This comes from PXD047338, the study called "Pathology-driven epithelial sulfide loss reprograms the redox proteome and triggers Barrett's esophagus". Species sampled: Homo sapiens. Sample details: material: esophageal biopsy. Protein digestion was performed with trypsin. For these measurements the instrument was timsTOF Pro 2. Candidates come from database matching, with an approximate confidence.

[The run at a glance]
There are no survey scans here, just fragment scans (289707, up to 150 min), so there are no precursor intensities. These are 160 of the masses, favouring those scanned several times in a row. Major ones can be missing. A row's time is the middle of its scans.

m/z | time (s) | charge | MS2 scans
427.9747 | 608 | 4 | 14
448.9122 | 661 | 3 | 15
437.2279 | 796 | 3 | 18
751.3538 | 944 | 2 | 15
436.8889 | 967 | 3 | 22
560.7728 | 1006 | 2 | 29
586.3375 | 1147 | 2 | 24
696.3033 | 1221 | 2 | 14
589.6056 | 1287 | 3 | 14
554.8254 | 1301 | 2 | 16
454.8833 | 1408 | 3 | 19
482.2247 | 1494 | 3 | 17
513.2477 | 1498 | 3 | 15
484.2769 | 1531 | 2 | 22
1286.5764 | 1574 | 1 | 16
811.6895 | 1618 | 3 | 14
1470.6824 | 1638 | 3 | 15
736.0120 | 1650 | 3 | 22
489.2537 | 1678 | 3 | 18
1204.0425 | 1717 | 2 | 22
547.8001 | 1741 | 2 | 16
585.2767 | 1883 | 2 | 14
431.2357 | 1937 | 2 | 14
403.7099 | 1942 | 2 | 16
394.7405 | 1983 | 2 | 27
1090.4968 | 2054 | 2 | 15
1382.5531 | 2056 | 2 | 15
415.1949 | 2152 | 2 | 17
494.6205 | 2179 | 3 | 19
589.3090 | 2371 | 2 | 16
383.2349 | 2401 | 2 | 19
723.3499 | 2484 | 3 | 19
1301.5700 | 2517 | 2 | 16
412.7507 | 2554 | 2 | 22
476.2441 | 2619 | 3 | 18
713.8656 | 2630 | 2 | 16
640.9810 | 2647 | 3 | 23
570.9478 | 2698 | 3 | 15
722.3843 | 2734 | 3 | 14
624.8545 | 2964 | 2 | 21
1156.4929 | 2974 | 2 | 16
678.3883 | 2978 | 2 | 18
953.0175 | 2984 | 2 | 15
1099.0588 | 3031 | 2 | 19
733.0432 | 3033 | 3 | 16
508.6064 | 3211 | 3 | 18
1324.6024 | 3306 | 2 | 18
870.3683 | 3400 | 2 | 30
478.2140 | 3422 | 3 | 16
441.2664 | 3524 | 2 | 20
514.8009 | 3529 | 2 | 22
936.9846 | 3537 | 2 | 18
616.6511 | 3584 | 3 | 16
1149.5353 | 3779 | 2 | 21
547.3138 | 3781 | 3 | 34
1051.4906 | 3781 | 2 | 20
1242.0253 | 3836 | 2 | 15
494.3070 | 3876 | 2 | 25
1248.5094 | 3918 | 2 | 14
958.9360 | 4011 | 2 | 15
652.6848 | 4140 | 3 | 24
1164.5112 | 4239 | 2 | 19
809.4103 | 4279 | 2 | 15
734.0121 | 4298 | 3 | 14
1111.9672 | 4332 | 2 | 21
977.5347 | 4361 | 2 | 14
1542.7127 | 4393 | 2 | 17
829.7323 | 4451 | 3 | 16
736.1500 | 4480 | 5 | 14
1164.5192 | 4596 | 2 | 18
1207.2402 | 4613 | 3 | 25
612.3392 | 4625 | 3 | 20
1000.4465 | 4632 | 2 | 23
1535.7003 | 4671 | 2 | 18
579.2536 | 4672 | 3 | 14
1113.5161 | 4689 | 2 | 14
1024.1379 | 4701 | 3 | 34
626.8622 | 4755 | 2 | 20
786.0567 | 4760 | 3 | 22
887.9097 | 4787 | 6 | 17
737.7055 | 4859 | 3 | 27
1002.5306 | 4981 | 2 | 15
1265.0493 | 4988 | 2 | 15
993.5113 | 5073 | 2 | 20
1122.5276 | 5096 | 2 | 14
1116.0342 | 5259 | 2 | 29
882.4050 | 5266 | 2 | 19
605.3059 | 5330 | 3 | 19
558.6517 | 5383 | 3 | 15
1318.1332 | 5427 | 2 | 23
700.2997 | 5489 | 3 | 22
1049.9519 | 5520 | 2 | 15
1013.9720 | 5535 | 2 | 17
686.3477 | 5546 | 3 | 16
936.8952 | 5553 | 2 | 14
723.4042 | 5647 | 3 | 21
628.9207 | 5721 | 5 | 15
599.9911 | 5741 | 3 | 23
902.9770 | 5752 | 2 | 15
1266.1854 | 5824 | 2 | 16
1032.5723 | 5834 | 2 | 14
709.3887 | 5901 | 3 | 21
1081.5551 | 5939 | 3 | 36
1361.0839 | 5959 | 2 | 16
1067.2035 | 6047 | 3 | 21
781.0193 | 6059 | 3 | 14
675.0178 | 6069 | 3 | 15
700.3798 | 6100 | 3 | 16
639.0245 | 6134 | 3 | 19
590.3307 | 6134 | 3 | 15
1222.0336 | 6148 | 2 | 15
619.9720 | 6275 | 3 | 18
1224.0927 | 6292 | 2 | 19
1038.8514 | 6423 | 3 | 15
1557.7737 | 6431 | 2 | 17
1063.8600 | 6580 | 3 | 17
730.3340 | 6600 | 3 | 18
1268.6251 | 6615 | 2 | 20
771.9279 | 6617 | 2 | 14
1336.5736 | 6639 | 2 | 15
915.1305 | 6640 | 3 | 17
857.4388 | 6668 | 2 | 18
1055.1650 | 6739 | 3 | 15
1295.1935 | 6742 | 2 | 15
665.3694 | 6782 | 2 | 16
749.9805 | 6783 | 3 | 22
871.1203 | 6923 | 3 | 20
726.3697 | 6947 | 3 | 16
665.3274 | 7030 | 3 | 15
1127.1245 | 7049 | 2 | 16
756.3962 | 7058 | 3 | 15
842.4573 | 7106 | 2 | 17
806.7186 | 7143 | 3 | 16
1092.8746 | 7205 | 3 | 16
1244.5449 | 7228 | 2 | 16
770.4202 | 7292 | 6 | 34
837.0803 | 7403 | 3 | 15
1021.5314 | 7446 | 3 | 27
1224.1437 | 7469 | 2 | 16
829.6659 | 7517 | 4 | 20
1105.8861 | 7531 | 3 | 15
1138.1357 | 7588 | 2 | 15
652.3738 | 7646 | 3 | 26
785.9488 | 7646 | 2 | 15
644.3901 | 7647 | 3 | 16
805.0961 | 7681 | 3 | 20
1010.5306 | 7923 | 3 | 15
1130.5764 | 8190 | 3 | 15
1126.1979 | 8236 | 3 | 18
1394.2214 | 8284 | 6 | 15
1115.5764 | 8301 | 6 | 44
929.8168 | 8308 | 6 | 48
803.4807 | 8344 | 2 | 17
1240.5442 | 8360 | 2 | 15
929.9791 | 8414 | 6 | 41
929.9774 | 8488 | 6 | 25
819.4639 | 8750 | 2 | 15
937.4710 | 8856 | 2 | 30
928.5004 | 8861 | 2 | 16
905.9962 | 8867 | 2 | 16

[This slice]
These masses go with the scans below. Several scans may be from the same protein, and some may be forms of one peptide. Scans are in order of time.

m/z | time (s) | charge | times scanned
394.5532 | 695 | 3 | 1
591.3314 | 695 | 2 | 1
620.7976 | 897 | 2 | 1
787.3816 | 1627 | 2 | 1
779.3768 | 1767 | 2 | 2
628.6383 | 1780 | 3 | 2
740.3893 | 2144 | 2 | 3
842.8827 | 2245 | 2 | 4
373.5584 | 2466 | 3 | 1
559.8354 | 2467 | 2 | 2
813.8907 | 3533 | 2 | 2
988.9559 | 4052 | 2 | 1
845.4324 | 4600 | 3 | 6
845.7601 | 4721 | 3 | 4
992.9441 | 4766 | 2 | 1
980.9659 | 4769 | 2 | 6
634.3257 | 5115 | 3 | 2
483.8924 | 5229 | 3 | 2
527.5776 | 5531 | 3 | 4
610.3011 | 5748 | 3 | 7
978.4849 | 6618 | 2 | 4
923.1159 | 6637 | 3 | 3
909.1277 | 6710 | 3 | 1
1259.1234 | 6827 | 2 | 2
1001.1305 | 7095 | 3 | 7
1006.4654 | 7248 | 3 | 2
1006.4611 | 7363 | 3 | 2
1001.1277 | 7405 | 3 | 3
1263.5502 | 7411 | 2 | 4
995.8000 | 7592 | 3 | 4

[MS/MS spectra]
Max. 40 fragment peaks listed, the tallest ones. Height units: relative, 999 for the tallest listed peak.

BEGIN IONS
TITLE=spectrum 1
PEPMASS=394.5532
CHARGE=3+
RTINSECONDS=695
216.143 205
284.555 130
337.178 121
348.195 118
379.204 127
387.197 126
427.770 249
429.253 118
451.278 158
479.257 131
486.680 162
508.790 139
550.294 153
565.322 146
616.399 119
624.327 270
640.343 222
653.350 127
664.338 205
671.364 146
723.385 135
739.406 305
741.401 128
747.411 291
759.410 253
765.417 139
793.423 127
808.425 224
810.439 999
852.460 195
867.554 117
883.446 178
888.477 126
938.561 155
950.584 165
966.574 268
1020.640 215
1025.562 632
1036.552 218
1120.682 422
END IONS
Candidates, best first: {"GVSKAVEHINK": "90%"}
Source protein: Alpha-enolase (ENO1, P06733)
Identified fragments: {"810.439": "y7", "1025.562": "y9", "739.406": "y6", "808.425": "b8", "640.343": "y5", "671.364": "b7", "479.257": "internal-VEHI", "793.423": "y7-NH3", "653.350": "b7-H2O"}

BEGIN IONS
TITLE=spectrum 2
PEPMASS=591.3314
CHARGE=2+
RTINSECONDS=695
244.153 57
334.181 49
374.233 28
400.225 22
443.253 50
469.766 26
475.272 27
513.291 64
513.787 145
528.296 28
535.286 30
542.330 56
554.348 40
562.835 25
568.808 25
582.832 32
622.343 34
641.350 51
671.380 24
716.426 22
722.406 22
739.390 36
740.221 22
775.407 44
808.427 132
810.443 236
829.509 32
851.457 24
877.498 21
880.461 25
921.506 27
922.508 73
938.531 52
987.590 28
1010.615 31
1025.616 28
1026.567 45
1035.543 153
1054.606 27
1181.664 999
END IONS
The same neutral mass as scan 1, at another charge and at about the same time. Recurring here: that scan's b7, b8, y6 and y7.
Candidates, best first: {"GVSKAVEHINK": "99%"}
Source protein: Alpha-enolase (ENO1, P06733)
Identified fragments: {"810.443": "y7", "1035.543": "b10", "808.427": "b8", "513.291": "y9^2", "542.330": "b6", "938.531": "y8", "443.253": "b5", "739.390": "y6", "622.343": "y5-H2O", "582.832": "prec-NH3^2", "374.233": "y3", "921.506": "b9", "469.766": "y8^2", "562.835": "y10^2", "671.380": "b7"}

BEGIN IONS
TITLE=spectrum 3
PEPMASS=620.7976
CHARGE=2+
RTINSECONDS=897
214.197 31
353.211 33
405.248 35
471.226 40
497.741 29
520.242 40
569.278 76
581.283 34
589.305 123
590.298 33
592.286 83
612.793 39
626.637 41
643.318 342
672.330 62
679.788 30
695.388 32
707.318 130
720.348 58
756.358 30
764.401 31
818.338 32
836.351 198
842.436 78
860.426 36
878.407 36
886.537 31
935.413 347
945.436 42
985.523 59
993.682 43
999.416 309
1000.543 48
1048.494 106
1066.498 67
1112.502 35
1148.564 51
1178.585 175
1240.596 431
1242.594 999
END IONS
Candidates, best first: {"KLYEDAQM[+15.9949]AR": "99%"}
Source protein: Rap guanine nucleotide exchange factor 2 (RAPGEF2, Q9Y4G8) (or a close relative)
Identified fragments: {"1240.596": "prec", "935.413": "y8-CH4SO", "643.318": "y6-CH4SO", "999.416": "y8", "836.351": "y7", "707.318": "y6", "592.286": "y5", "1066.498": "b9", "720.348": "b6", "405.248": "b3", "1112.502": "y9", "818.338": "y7-H2O"}

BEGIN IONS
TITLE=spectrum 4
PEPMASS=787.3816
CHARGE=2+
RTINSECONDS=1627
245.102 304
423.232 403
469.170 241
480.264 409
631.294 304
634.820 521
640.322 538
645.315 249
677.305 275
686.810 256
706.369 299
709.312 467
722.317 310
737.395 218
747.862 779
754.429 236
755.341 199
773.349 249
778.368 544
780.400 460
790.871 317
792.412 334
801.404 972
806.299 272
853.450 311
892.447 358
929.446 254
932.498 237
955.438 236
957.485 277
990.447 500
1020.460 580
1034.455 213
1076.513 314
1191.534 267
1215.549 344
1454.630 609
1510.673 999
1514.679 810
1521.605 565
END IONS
Candidates, best first: {"LAQANGW[+31.9898]GVM[+15.9949]VSHR": "30%"}
Source protein: Alpha-enolase (ENO1, P06733), if the peptide is right
Identified fragments: {"801.404": "y7", "778.368": "prec-H2O^2", "480.264": "b5-H2O", "1076.513": "y9", "722.317": "y13-NH3^2", "631.294": "y11^2", "686.810": "y12-NH3^2", "929.446": "b9", "773.349": "b7", "645.315": "y5", "755.341": "b7-H2O"}

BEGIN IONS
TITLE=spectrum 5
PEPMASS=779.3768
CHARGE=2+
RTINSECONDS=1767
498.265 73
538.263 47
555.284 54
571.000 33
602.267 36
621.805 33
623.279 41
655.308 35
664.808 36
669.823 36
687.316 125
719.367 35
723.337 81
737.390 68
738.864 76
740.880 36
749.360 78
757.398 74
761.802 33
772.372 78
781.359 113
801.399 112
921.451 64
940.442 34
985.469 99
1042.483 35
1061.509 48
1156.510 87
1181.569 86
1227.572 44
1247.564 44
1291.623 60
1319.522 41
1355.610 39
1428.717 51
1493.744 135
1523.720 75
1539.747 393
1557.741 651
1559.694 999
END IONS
Candidates, best first: {"LAQANGW[+15.9949]GVM[+15.9949]VSHR": "40%"}
Source protein: Alpha-enolase (ENO1, P06733), if the peptide is right
Identified fragments: {"687.316": "y12^2", "801.399": "y7", "985.469": "y8-H2O", "1156.510": "y10-H2O", "498.265": "b5", "555.284": "b6", "538.263": "b6-NH3", "1227.572": "y11-H2O", "1355.610": "y12-H2O", "1042.483": "b10-H2O"}

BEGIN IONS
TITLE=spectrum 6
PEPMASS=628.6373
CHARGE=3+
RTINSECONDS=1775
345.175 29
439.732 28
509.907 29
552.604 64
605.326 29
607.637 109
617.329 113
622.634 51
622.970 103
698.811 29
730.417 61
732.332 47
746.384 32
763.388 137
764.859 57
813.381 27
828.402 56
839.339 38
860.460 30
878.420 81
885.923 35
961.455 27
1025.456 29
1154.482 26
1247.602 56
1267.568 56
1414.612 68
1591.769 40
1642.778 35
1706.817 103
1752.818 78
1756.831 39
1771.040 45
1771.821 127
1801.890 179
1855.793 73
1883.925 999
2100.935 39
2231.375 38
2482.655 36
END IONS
Candidates, best first: {"IDKLM[+15.9949]IEM[+15.9949]DGTENKSK": "99%"}
Source protein: Alpha-enolase (ENO1, P06733)
Identified fragments: {"763.388": "y7", "617.329": "b5", "1706.817": "y15-CH4SO", "622.970": "prec-NH3^3", "878.420": "y8", "1752.818": "y15-H2O", "1414.612": "y12", "552.604": "y14^3", "730.417": "b6", "1267.568": "y11", "828.402": "y14^2", "622.634": "prec-H2O^3", "885.923": "y15^2", "698.811": "y12-H2O^2", "1025.456": "y9", "509.907": "y13^3", "605.326": "y5", "345.175": "y6-NH3^2", "961.455": "y9-CH4SO", "1154.482": "y10"}

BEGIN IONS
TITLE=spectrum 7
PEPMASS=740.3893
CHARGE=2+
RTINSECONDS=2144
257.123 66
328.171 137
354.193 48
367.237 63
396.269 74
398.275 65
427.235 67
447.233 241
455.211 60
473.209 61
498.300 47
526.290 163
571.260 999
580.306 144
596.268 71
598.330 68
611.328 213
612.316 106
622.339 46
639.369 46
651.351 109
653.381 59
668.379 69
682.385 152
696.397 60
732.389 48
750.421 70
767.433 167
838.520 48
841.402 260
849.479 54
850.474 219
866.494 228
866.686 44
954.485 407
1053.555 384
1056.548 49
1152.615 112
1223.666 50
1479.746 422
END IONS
Candidates, best first: {"AGGAAVVITEPEHTK": "90%"}
Source protein: Protein RCC2 (RCC2, Q9P258)
Identified fragments: {"954.485": "y8", "1053.555": "y9", "841.402": "y7", "526.290": "b7", "1152.615": "y10", "427.235": "b6", "257.123": "b4", "1223.666": "y11", "498.300": "a7"}

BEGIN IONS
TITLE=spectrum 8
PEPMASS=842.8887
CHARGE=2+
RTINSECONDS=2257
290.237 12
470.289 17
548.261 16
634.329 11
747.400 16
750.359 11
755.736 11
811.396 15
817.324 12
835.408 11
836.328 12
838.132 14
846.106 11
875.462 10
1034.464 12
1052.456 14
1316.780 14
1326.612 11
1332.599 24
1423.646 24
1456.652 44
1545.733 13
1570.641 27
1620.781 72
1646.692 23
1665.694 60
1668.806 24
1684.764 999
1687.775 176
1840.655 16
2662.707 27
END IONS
Candidates, best first: {"IDKLM[+31.9898]IEM[+15.9949]DGTENK": "40%"}
Source protein: Alpha-enolase (ENO1, P06733), if the peptide is right
Identified fragments: {"1684.764": "prec", "1456.652": "y12", "470.289": "b4", "548.261": "y5", "1052.456": "y9", "1034.464": "y9-H2O", "875.462": "b7"}

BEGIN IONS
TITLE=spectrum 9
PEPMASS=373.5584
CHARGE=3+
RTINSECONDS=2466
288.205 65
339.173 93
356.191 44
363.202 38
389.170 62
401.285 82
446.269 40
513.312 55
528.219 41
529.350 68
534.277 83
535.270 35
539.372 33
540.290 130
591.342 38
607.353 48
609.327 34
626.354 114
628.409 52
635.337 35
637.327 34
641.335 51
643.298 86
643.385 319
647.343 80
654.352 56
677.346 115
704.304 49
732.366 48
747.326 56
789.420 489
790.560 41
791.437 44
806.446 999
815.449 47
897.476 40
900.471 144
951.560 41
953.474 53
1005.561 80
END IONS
Candidates, best first: {"LAKYNQLLR": "99%"}
Source protein: Alpha-enolase (ENO1, P06733)
Identified fragments: {"806.446": "y6", "789.420": "y6-NH3", "643.385": "y5", "626.354": "y5-NH3", "401.285": "y3", "529.350": "y4", "288.205": "y2", "356.191": "internal-NQL", "363.202": "internal-AKY"}

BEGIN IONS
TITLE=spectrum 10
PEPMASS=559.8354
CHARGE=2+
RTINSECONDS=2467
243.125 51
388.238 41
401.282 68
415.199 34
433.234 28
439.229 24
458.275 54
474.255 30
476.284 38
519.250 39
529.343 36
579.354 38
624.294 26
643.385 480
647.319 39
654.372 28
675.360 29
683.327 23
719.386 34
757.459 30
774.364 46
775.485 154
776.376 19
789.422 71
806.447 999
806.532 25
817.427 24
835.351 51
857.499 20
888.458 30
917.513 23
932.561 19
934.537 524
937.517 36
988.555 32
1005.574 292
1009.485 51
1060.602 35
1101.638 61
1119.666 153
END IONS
Same neutral mass as scan 9, at another charge and at about the same time. Shared peaks include that scan's y3, y4, y5 and y6.
Candidates, best first: {"LAKYNQLLR": "99%"}
Source protein: Alpha-enolase (ENO1, P06733)
Identified fragments: {"806.447": "y6", "934.537": "y7", "643.385": "y5", "1005.574": "y8", "789.422": "y6-NH3", "401.282": "y3", "458.275": "b4-H2O", "519.250": "internal-YNQL", "476.284": "b4", "529.343": "y4", "988.555": "y8-NH3", "917.513": "y7-NH3"}

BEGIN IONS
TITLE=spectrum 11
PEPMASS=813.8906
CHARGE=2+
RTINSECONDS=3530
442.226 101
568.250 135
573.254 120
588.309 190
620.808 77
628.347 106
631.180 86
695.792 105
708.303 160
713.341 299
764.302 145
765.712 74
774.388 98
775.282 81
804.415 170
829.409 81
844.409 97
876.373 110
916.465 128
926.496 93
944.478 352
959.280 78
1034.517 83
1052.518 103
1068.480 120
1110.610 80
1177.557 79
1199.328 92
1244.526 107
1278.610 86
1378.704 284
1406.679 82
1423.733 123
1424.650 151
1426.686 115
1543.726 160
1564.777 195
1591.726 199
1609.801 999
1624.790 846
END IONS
Candidates, best first: none found

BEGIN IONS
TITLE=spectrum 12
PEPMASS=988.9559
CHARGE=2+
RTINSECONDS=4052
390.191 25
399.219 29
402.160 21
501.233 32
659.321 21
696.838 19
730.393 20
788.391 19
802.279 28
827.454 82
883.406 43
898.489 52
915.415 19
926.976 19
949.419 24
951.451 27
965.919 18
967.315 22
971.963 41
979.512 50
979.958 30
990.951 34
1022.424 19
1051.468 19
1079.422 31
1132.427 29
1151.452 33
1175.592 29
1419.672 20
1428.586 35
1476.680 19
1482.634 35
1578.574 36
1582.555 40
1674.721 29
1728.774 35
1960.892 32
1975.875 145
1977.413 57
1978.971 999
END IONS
Candidates, best first: none found

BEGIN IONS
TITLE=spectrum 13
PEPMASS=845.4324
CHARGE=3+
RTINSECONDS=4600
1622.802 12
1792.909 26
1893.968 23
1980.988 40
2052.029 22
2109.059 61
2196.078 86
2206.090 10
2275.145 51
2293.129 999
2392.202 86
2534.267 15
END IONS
Candidates, best first: {"AAVPSGASTGIYEALELRDNDKTR": "90%"}
Source protein: Alpha-enolase (ENO1, P06733)
Identified fragments: {"2293.129": "y21", "2392.202": "y22", "2196.078": "y20", "2109.059": "y19", "1980.988": "y17", "1792.909": "y15", "1893.968": "y16", "2052.029": "y18", "2534.267": "prec", "1622.802": "y13"}

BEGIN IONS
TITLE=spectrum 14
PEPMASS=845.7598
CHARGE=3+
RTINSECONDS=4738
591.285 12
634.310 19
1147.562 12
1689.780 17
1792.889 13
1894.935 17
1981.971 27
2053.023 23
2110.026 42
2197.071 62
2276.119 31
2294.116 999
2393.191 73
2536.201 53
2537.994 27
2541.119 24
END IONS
Candidates, best first: {"AAVPSGASTGIYEALELRDN[+0.9840]DKTR": "40%"}
Source protein: Alpha-enolase (ENO1, P06733), if the peptide is right
Identified fragments: {"2294.116": "y21", "2393.191": "y22", "2197.071": "y20", "2110.026": "y19", "2276.119": "y21-H2O", "1981.971": "y17", "2053.023": "y18", "634.310": "y5", "1894.935": "y16", "1147.562": "y9"}

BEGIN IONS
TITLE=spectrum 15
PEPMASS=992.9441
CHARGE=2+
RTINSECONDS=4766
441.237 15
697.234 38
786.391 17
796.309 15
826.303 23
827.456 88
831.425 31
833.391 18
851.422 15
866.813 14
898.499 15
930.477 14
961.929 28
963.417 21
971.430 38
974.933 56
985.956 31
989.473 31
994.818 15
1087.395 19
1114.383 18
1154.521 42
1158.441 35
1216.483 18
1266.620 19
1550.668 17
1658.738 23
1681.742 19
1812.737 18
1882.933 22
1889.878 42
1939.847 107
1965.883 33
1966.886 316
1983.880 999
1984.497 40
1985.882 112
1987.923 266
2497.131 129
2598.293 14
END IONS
Candidates, best first: {"DATNVGDEGGFAPNILENK plus an aluminium ion in place of three protons (+23.958 Da), site not determined": "40%"}
Source protein: Alpha-enolase (ENO1, P06733), if the peptide is right
Identified fragments: {"827.456": "y7", "697.234": "b7", "1158.441": "b12", "1087.395": "b11", "898.499": "y8"}

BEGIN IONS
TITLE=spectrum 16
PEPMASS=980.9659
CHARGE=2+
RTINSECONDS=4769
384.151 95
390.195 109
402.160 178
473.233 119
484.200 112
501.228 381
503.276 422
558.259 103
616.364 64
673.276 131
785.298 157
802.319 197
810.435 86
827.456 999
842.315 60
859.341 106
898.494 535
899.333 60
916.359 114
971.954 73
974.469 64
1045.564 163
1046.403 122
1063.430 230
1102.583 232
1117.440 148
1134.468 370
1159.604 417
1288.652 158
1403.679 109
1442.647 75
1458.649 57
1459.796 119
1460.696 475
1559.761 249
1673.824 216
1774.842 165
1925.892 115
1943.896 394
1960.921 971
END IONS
Candidates, best first: {"DATNVGDEGGFAPNILENK": "99%"}
Source protein: Alpha-enolase (ENO1, P06733)
Identified fragments: {"827.456": "y7", "1960.921": "prec", "898.494": "y8", "1460.696": "y14", "503.276": "y4", "1159.604": "y11", "501.228": "b5", "1134.468": "b12", "1559.761": "y15", "1102.583": "y10", "1063.430": "b11", "1673.824": "y16", "802.319": "b8", "402.160": "b4", "1774.842": "y17", "1045.564": "y9", "1288.652": "y12", "785.298": "b8-NH3", "1117.440": "b12-NH3", "673.276": "b7", "1046.403": "b11-NH3", "473.233": "a5", "916.359": "b10", "484.200": "b5-NH3", "390.195": "y3", "1403.679": "y13", "859.341": "b9", "384.151": "b4-H2O", "810.435": "y7-NH3", "971.954": "prec-H2O^2", "616.364": "y5", "842.315": "b9-NH3", "899.333": "b10-NH3", "1458.649": "b15"}

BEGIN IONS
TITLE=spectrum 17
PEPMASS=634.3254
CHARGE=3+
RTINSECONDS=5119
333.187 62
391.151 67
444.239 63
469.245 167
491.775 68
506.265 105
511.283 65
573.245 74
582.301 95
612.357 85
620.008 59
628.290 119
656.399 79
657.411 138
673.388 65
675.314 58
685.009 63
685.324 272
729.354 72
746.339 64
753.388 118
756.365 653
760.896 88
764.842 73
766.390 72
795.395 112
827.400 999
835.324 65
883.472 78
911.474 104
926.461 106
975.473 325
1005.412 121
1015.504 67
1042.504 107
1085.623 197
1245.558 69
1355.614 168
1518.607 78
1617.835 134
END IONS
Candidates, best first: {"TDKVVIGM[+15.9949]DVAASEFFR": "90%"}
Source protein: Alpha-enolase (ENO1, P06733)
Identified fragments: {"827.400": "y7", "756.365": "y6", "975.473": "b9", "685.324": "y5", "469.245": "y3", "926.461": "y8", "911.474": "b9-CH4SO", "656.399": "b6", "729.354": "y13^2", "1245.558": "y11", "444.239": "b4"}

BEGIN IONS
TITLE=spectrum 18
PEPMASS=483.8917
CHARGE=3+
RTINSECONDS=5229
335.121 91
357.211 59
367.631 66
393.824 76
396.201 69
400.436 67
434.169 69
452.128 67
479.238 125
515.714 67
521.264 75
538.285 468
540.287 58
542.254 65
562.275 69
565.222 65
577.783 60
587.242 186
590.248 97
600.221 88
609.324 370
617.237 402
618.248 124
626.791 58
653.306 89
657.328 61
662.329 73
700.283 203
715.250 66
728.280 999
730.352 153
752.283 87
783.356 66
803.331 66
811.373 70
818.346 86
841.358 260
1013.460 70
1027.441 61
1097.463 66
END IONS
Candidates, best first: {"YISPDQLADLYK and an aluminium ion in place of three protons (+23.958 Da), position not fixed by the fragments": "40%"}
Source protein: Alpha-enolase (ENO1, P06733), if the peptide is right
Identified fragments: {"728.280": "b6", "538.285": "y4", "609.324": "y5", "841.358": "b7", "700.283": "a6", "600.221": "b5", "521.264": "y4-NH3", "1027.441": "b9"}

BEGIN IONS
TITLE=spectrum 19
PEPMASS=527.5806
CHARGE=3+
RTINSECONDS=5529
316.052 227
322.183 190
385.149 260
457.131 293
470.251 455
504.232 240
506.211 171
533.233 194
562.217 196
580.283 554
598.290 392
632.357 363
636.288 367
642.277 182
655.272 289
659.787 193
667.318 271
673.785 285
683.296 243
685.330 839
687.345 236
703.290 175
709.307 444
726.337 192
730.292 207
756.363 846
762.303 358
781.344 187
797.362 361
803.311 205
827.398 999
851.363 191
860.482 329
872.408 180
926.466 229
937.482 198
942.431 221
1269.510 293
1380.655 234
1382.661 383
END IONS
Compared with scan 17, this peptide measures about 320.23 Da lighter. Recurring here: that scan's y5, y6, y7 and y8.
Candidates, best first: {"VVIGM[+15.9949]DVAASEFFR, carrying an aluminium ion in place of three protons (+23.958 Da) at an undetermined site": "90%"}
Source protein: Alpha-enolase (ENO1, P06733)
Identified fragments: {"827.398": "y7", "756.363": "y6", "685.330": "y5", "580.283": "y4-H2O", "598.290": "y4", "1269.510": "y11", "457.131": "internal-IGM[+15.9949]D[+23.9581]", "655.272": "b6", "667.318": "y5-H2O", "683.296": "y12-NH3^2", "926.466": "y8", "533.233": "y9^2", "322.183": "y2"}

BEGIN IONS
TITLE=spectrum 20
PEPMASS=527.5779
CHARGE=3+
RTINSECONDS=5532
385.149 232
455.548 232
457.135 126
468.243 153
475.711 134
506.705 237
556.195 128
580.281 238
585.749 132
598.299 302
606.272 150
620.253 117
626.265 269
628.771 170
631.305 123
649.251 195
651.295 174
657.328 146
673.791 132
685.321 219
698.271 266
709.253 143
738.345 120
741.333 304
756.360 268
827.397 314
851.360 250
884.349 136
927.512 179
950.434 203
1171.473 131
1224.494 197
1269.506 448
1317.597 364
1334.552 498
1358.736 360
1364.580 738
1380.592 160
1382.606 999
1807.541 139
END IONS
Candidates, best first: unassigned

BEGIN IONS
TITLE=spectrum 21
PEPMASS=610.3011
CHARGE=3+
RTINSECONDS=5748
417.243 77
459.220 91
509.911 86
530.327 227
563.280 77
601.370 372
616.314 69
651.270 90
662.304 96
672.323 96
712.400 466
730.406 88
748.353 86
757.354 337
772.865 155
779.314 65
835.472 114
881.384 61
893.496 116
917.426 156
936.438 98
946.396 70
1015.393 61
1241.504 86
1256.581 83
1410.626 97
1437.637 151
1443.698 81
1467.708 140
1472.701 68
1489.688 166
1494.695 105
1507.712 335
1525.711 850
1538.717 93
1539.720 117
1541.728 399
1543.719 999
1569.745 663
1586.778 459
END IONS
Candidates, best first: {"AAVPSGASTGIYEALELR plus an aluminium ion in place of three protons (+23.958 Da), site not determined": "40%"}
Source protein: Alpha-enolase (ENO1, P06733) (or a close relative), if the peptide is right
Identified fragments: {"1569.745": "y15-H2O", "1541.728": "b16", "601.370": "y5", "530.327": "y4", "917.426": "y7", "459.220": "y7^2", "417.243": "y3", "1472.701": "y14-H2O"}

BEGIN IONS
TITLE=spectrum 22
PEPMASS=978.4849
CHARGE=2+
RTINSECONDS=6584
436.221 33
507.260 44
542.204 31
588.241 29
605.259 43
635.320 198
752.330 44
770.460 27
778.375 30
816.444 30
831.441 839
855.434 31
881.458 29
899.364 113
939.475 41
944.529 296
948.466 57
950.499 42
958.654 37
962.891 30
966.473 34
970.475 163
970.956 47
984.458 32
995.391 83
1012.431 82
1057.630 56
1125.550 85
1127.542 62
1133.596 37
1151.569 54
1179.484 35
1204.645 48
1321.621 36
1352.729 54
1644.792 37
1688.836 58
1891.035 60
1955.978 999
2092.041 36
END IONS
Candidates, best first: {"LAM[+31.9898]QEFM[+15.9949]ILPVGAANFR": "40%"}
Source protein: Alpha-enolase (ENO1, P06733), if the peptide is right
Identified fragments: {"1955.978": "prec", "831.441": "y8", "944.529": "y9", "635.320": "y6", "899.364": "b7", "1125.550": "b9", "1012.431": "b8", "1057.630": "y10", "1204.645": "y11", "507.260": "y4", "752.330": "b6", "605.259": "b5", "588.241": "b5-NH3"}

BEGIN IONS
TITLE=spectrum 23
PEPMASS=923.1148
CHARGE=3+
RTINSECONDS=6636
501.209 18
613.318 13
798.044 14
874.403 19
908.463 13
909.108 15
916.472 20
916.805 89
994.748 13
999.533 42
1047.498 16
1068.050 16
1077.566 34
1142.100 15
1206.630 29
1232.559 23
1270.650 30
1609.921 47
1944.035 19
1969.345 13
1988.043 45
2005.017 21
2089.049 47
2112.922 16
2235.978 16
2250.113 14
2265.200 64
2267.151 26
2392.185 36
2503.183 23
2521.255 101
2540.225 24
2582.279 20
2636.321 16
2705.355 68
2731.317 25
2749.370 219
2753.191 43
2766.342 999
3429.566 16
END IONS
Candidates, best first: {"DATNVGDEGGFAPNILENKEGLELLK with an aluminium ion in place of three protons (+23.958 Da) (unlocalised)": "40%", "SLDKDGTGQIQVNIQEWLQLTMYS": "10%"}
Source protein: Alpha-enolase (ENO1, P06733), if the peptide is right
Identified fragments for the first candidate: {"1609.921": "y14", "2267.151": "y21", "2250.113": "y21-NH3"}

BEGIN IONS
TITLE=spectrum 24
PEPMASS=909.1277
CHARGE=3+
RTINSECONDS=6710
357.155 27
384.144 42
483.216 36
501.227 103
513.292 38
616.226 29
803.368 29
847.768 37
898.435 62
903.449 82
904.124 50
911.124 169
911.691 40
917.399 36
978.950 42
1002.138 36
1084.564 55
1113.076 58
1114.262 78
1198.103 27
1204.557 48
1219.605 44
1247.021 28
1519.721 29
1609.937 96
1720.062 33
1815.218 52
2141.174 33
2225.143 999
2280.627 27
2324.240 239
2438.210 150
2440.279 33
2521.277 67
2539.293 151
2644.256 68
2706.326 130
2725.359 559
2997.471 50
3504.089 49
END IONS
Candidates, best first: {"DATNVGD[-18.0106]EGGFAPNILENKEGLELLK": "20%", "DATNVGDE[-18.0106]GGFAPNILENKEGLELLK": "15%"}
Source protein: Alpha-enolase (ENO1, P06733), if the peptide is right
Identified fragments for the first candidate: {"2225.143": "y21", "2725.359": "prec", "2324.240": "y22", "2539.293": "y24", "2438.210": "y23", "501.227": "b5", "1609.937": "y14", "903.449": "prec-NH3^3", "2521.277": "y24-H2O", "1113.076": "y21^2", "1084.564": "y20^2", "384.144": "b4-H2O", "483.216": "b5-H2O"}

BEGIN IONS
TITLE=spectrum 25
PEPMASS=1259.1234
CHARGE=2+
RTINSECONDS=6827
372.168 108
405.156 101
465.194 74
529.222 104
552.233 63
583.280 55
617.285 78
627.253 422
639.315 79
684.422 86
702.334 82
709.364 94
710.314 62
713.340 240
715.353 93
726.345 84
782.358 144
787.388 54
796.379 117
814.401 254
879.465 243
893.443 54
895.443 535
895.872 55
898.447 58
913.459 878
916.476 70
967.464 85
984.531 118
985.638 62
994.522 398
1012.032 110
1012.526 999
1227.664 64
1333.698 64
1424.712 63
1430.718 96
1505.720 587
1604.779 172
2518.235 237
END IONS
Candidates, best first: {"GGGEVEALTVVPQGQQGLAVFTSESG": "90%"}
Source protein: Interferon-induced 35 kDa protein (IFI35, P80217)
Identified fragments: {"1012.526": "b11", "913.459": "b10", "1505.720": "y15", "895.443": "b10-H2O", "627.253": "y6", "994.522": "b11-H2O", "814.401": "b9", "713.340": "b8", "1604.779": "y16", "984.531": "a11", "796.379": "b9-H2O", "529.222": "b6", "405.156": "internal-TSES", "967.464": "y10", "465.194": "internal-FTSE"}

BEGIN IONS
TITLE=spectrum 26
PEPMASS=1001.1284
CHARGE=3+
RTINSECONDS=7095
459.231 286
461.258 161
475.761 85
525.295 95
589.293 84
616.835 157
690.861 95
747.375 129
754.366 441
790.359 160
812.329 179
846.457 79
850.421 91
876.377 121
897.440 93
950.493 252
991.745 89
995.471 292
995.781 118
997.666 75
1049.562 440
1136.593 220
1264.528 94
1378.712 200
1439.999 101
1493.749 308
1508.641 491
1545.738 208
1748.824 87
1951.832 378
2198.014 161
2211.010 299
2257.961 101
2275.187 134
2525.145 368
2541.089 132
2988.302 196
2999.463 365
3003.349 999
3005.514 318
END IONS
Candidates, best first: {"SFIKDYPVVSIEDPFDQDDW[+15.9949]GAWQK": "30%", "SFIKDYPVVSIEDPFDQDDWGAW[+15.9949]QK": "5%"}
Source protein: Alpha-enolase (ENO1, P06733), if the peptide is right
Identified fragments for the first candidate: {"1508.641": "y12", "754.366": "b6", "1049.562": "b9", "1493.749": "b13", "2211.010": "b19", "995.471": "prec-NH3^3", "950.493": "b8", "1136.593": "b10", "1378.712": "b12", "812.329": "y13^2", "461.258": "y3", "616.835": "b11-NH3^2", "747.375": "b13^2", "525.295": "b9^2", "1264.528": "y10", "475.761": "b8^2"}

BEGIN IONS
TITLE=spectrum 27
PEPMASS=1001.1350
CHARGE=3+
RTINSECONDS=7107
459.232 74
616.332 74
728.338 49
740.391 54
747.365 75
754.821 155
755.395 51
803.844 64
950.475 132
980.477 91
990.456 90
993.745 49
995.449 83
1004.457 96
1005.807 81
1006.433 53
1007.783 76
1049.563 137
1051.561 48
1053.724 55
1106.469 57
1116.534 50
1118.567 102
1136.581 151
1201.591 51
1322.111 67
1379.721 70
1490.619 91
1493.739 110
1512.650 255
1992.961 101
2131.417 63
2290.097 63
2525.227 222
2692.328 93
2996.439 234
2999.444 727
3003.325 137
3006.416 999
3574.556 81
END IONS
Candidates, best first: {"SFIKDYPVVSIEDPFDQDDWGAW[+15.9949]QK": "20%", "SFIKDYPVVSIEDPFDQDDW[+15.9949]GAWQK": "15%", "SFIKDYPVVSIEDP[+15.9949]FDQDDWGAWQK": "5%"}
Source protein: Alpha-enolase (ENO1, P06733), if the peptide is right
Identified fragments for the first candidate: {"754.821": "y12^2", "1136.581": "b10", "1049.563": "b9", "950.475": "b8", "1493.739": "b13", "1118.567": "b10-H2O", "1490.619": "y12-H2O", "995.449": "prec-NH3^3", "747.365": "b13^2", "459.232": "y3-H2O", "616.332": "b11-H2O^2"}

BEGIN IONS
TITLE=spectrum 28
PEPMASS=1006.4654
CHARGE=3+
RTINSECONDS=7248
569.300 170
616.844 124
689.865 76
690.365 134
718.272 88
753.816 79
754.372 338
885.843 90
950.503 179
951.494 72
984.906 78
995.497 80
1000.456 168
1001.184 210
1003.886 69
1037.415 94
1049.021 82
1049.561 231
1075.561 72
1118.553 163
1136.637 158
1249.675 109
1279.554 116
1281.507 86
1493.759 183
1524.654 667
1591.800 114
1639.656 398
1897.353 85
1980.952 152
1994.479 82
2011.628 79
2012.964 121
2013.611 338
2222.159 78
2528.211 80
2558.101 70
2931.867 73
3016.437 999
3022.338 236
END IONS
Candidates, best first: {"SFIKDYPVVSIEDPFDQDDW[+31.9898]GAWQK": "20%", "SFIKDYPVVSIEDPFDQDDWGAW[+31.9898]QK": "15%"}
Source protein: Alpha-enolase (ENO1, P06733), if the peptide is right
Identified fragments for the first candidate: {"1524.654": "y12", "1639.656": "y13", "754.372": "b6", "1049.561": "b9", "1493.759": "b13", "950.503": "b8", "1000.456": "prec-H2O^3", "1980.952": "b17", "1249.675": "b11", "1037.415": "y8", "753.816": "y12-H2O^2", "984.906": "y16^2", "689.865": "b12^2"}

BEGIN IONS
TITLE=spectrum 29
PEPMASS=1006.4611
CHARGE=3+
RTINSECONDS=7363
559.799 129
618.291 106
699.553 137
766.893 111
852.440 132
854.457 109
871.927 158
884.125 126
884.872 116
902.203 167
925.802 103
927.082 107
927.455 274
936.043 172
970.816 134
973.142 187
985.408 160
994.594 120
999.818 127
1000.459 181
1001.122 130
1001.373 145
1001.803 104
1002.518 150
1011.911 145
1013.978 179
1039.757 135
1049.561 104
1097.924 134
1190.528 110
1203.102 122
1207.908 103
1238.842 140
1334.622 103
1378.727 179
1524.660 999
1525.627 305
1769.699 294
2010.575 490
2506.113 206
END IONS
Candidates, best first: unidentified

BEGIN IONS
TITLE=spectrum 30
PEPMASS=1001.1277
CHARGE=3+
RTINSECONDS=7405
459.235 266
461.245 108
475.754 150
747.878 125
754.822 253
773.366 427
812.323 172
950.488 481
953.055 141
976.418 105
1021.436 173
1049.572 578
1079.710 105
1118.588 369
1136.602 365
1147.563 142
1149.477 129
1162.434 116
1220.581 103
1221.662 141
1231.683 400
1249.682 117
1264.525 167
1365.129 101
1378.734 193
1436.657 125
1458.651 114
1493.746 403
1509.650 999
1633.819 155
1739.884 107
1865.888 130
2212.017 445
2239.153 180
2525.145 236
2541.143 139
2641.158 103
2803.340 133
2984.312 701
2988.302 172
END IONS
Candidates, best first: {"SFIKDYPVVSIEDPFDQDDW[+15.9949]GAWQK": "30%", "SFIKDYPVVSIEDPFDQDDWGAW[+15.9949]QK": "10%"}
Source protein: Alpha-enolase (ENO1, P06733), if the peptide is right
Identified fragments for the first candidate: {"1049.572": "b9", "950.488": "b8", "1493.746": "b13", "1231.683": "b11-H2O", "1118.588": "b10-H2O", "1136.602": "b10", "754.822": "y12^2", "1378.734": "b12", "1021.436": "y8", "812.323": "y13^2", "1264.525": "y10", "475.754": "b8^2", "2541.143": "b22", "1149.477": "y9", "1249.682": "b11", "461.245": "y3"}

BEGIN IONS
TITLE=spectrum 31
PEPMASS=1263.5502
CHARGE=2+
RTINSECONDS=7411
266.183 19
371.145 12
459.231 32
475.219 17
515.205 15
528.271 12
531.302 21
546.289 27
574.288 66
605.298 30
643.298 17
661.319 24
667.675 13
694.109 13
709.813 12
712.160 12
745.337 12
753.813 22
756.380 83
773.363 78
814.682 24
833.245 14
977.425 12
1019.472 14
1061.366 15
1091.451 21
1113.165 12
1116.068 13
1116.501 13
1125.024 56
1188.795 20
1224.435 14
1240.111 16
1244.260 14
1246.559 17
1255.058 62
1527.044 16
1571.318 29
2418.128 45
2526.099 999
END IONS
Candidates, best first: unidentified

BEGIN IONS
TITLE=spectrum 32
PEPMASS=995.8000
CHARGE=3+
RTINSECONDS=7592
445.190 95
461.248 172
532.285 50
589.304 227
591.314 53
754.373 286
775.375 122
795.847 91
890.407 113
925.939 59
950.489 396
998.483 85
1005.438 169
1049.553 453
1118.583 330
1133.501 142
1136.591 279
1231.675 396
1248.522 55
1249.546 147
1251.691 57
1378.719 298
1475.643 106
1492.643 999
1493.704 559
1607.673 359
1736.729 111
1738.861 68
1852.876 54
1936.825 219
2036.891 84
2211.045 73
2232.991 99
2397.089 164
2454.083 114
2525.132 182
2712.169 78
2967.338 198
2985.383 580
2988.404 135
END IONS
Candidates, best first: {"SFIKDYPVVSIEDPFDQDDWGAWQK": "99%"}
Source protein: Alpha-enolase (ENO1, P06733)
Identified fragments: {"1492.643": "y12", "2985.383": "prec", "1049.553": "b9", "1231.675": "b11-H2O", "950.489": "b8", "1607.673": "y13", "1118.583": "b10-H2O", "1378.719": "b12", "754.373": "b6", "1136.591": "b10", "589.304": "y5", "1936.825": "y16", "2525.132": "b22", "461.248": "y3", "1005.438": "y8", "2397.089": "b20", "1133.501": "y9", "775.375": "y6", "2454.083": "b21", "890.407": "y7", "1736.729": "y14", "1475.643": "y12-NH3", "445.190": "internal-SIED", "2211.045": "b19", "1248.522": "y10", "1852.876": "b16", "591.314": "b5", "532.285": "y4"}

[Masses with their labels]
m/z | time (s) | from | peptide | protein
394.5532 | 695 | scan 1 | GVSKAVEHINK | ENO1
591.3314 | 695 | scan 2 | GVSKAVEHINK | ENO1
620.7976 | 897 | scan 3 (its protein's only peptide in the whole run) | KLYEDAQM[+15.9949]AR | RAPGEF2 (or a close relative) (rests on one peptide)
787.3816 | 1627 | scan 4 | LAQANGW[+31.9898]GVM[+15.9949]VSHR (only a guess) | ENO1, if the peptide is right
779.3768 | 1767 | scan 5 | LAQANGW[+15.9949]GVM[+15.9949]VSHR (only a guess) | ENO1, if the peptide is right
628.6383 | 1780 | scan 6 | IDKLM[+15.9949]IEM[+15.9949]DGTENKSK | ENO1
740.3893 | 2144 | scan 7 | AGGAAVVITEPEHTK | RCC2
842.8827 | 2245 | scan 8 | IDKLM[+31.9898]IEM[+15.9949]DGTENK (only a guess) | ENO1, if the peptide is right
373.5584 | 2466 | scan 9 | LAKYNQLLR | ENO1
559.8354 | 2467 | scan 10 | LAKYNQLLR | ENO1
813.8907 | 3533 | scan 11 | unlabelled | -
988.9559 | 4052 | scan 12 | unlabelled | -
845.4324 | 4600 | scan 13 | AAVPSGASTGIYEALELRDNDKTR | ENO1
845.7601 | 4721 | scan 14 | AAVPSGASTGIYEALELRDN[+0.9840]DKTR (only a guess) | ENO1, if the peptide is right
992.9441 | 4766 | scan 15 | DATNVGDEGGFAPNILENK plus an aluminium ion in place of three protons (+23.958 Da), site not determined (only a guess) | ENO1, if the peptide is right
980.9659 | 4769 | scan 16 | DATNVGDEGGFAPNILENK | ENO1
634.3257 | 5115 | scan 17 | TDKVVIGM[+15.9949]DVAASEFFR | ENO1
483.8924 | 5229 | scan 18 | YISPDQLADLYK, carrying an aluminium ion in place of three protons (+23.958 Da) at an undetermined site (only a guess) | ENO1, if the peptide is right
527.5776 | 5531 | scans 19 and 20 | VVIGM[+15.9949]DVAASEFFR plus an aluminium ion in place of three protons (+23.958 Da), site not determined | ENO1
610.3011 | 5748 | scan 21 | AAVPSGASTGIYEALELR + an aluminium ion in place of three protons (+23.958 Da) (site open) (only a guess) | ENO1 (or a close relative), if the peptide is right
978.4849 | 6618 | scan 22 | LAM[+31.9898]QEFM[+15.9949]ILPVGAANFR (only a guess) | ENO1, if the peptide is right
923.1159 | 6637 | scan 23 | DATNVGDEGGFAPNILENKEGLELLK, carrying an aluminium ion in place of three protons (+23.958 Da) at an undetermined site (only a guess) | ENO1, if the peptide is right
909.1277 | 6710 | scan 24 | DATNVGD[-18.0106]EGGFAPNILENKEGLELLK (only a guess) | ENO1, if the peptide is right
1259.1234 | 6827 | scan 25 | GGGEVEALTVVPQGQQGLAVFTSESG | IFI35
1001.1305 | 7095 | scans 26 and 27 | SFIKDYPVVSIEDPFDQDDW[+15.9949]GAWQK (only a guess) | ENO1, if the peptide is right
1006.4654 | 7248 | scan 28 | SFIKDYPVVSIEDPFDQDDW[+31.9898]GAWQK (only a guess) | ENO1, if the peptide is right
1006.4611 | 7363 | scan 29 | unlabelled | -
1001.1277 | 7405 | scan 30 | SFIKDYPVVSIEDPFDQDDW[+15.9949]GAWQK (only a guess) | ENO1, if the peptide is right
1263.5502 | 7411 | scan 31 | unlabelled | -
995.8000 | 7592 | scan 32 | SFIKDYPVVSIEDPFDQDDWGAWQK | ENO1

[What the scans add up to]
- Scans 1, 2, 6, 9, 10, 13, 16, 17, 19 and 32: 8 peptides of Alpha-enolase (ENO1, P06733). These scans cover residues 33-56, 61-71, 90-105, 203-221, 237-253, 282-306 and 404-412 of its 434 residues. Scans 4, 5, 8, 14, 15, 18, 21, 22, 23, 24, 26, 27, 28 and 30 may belong here too.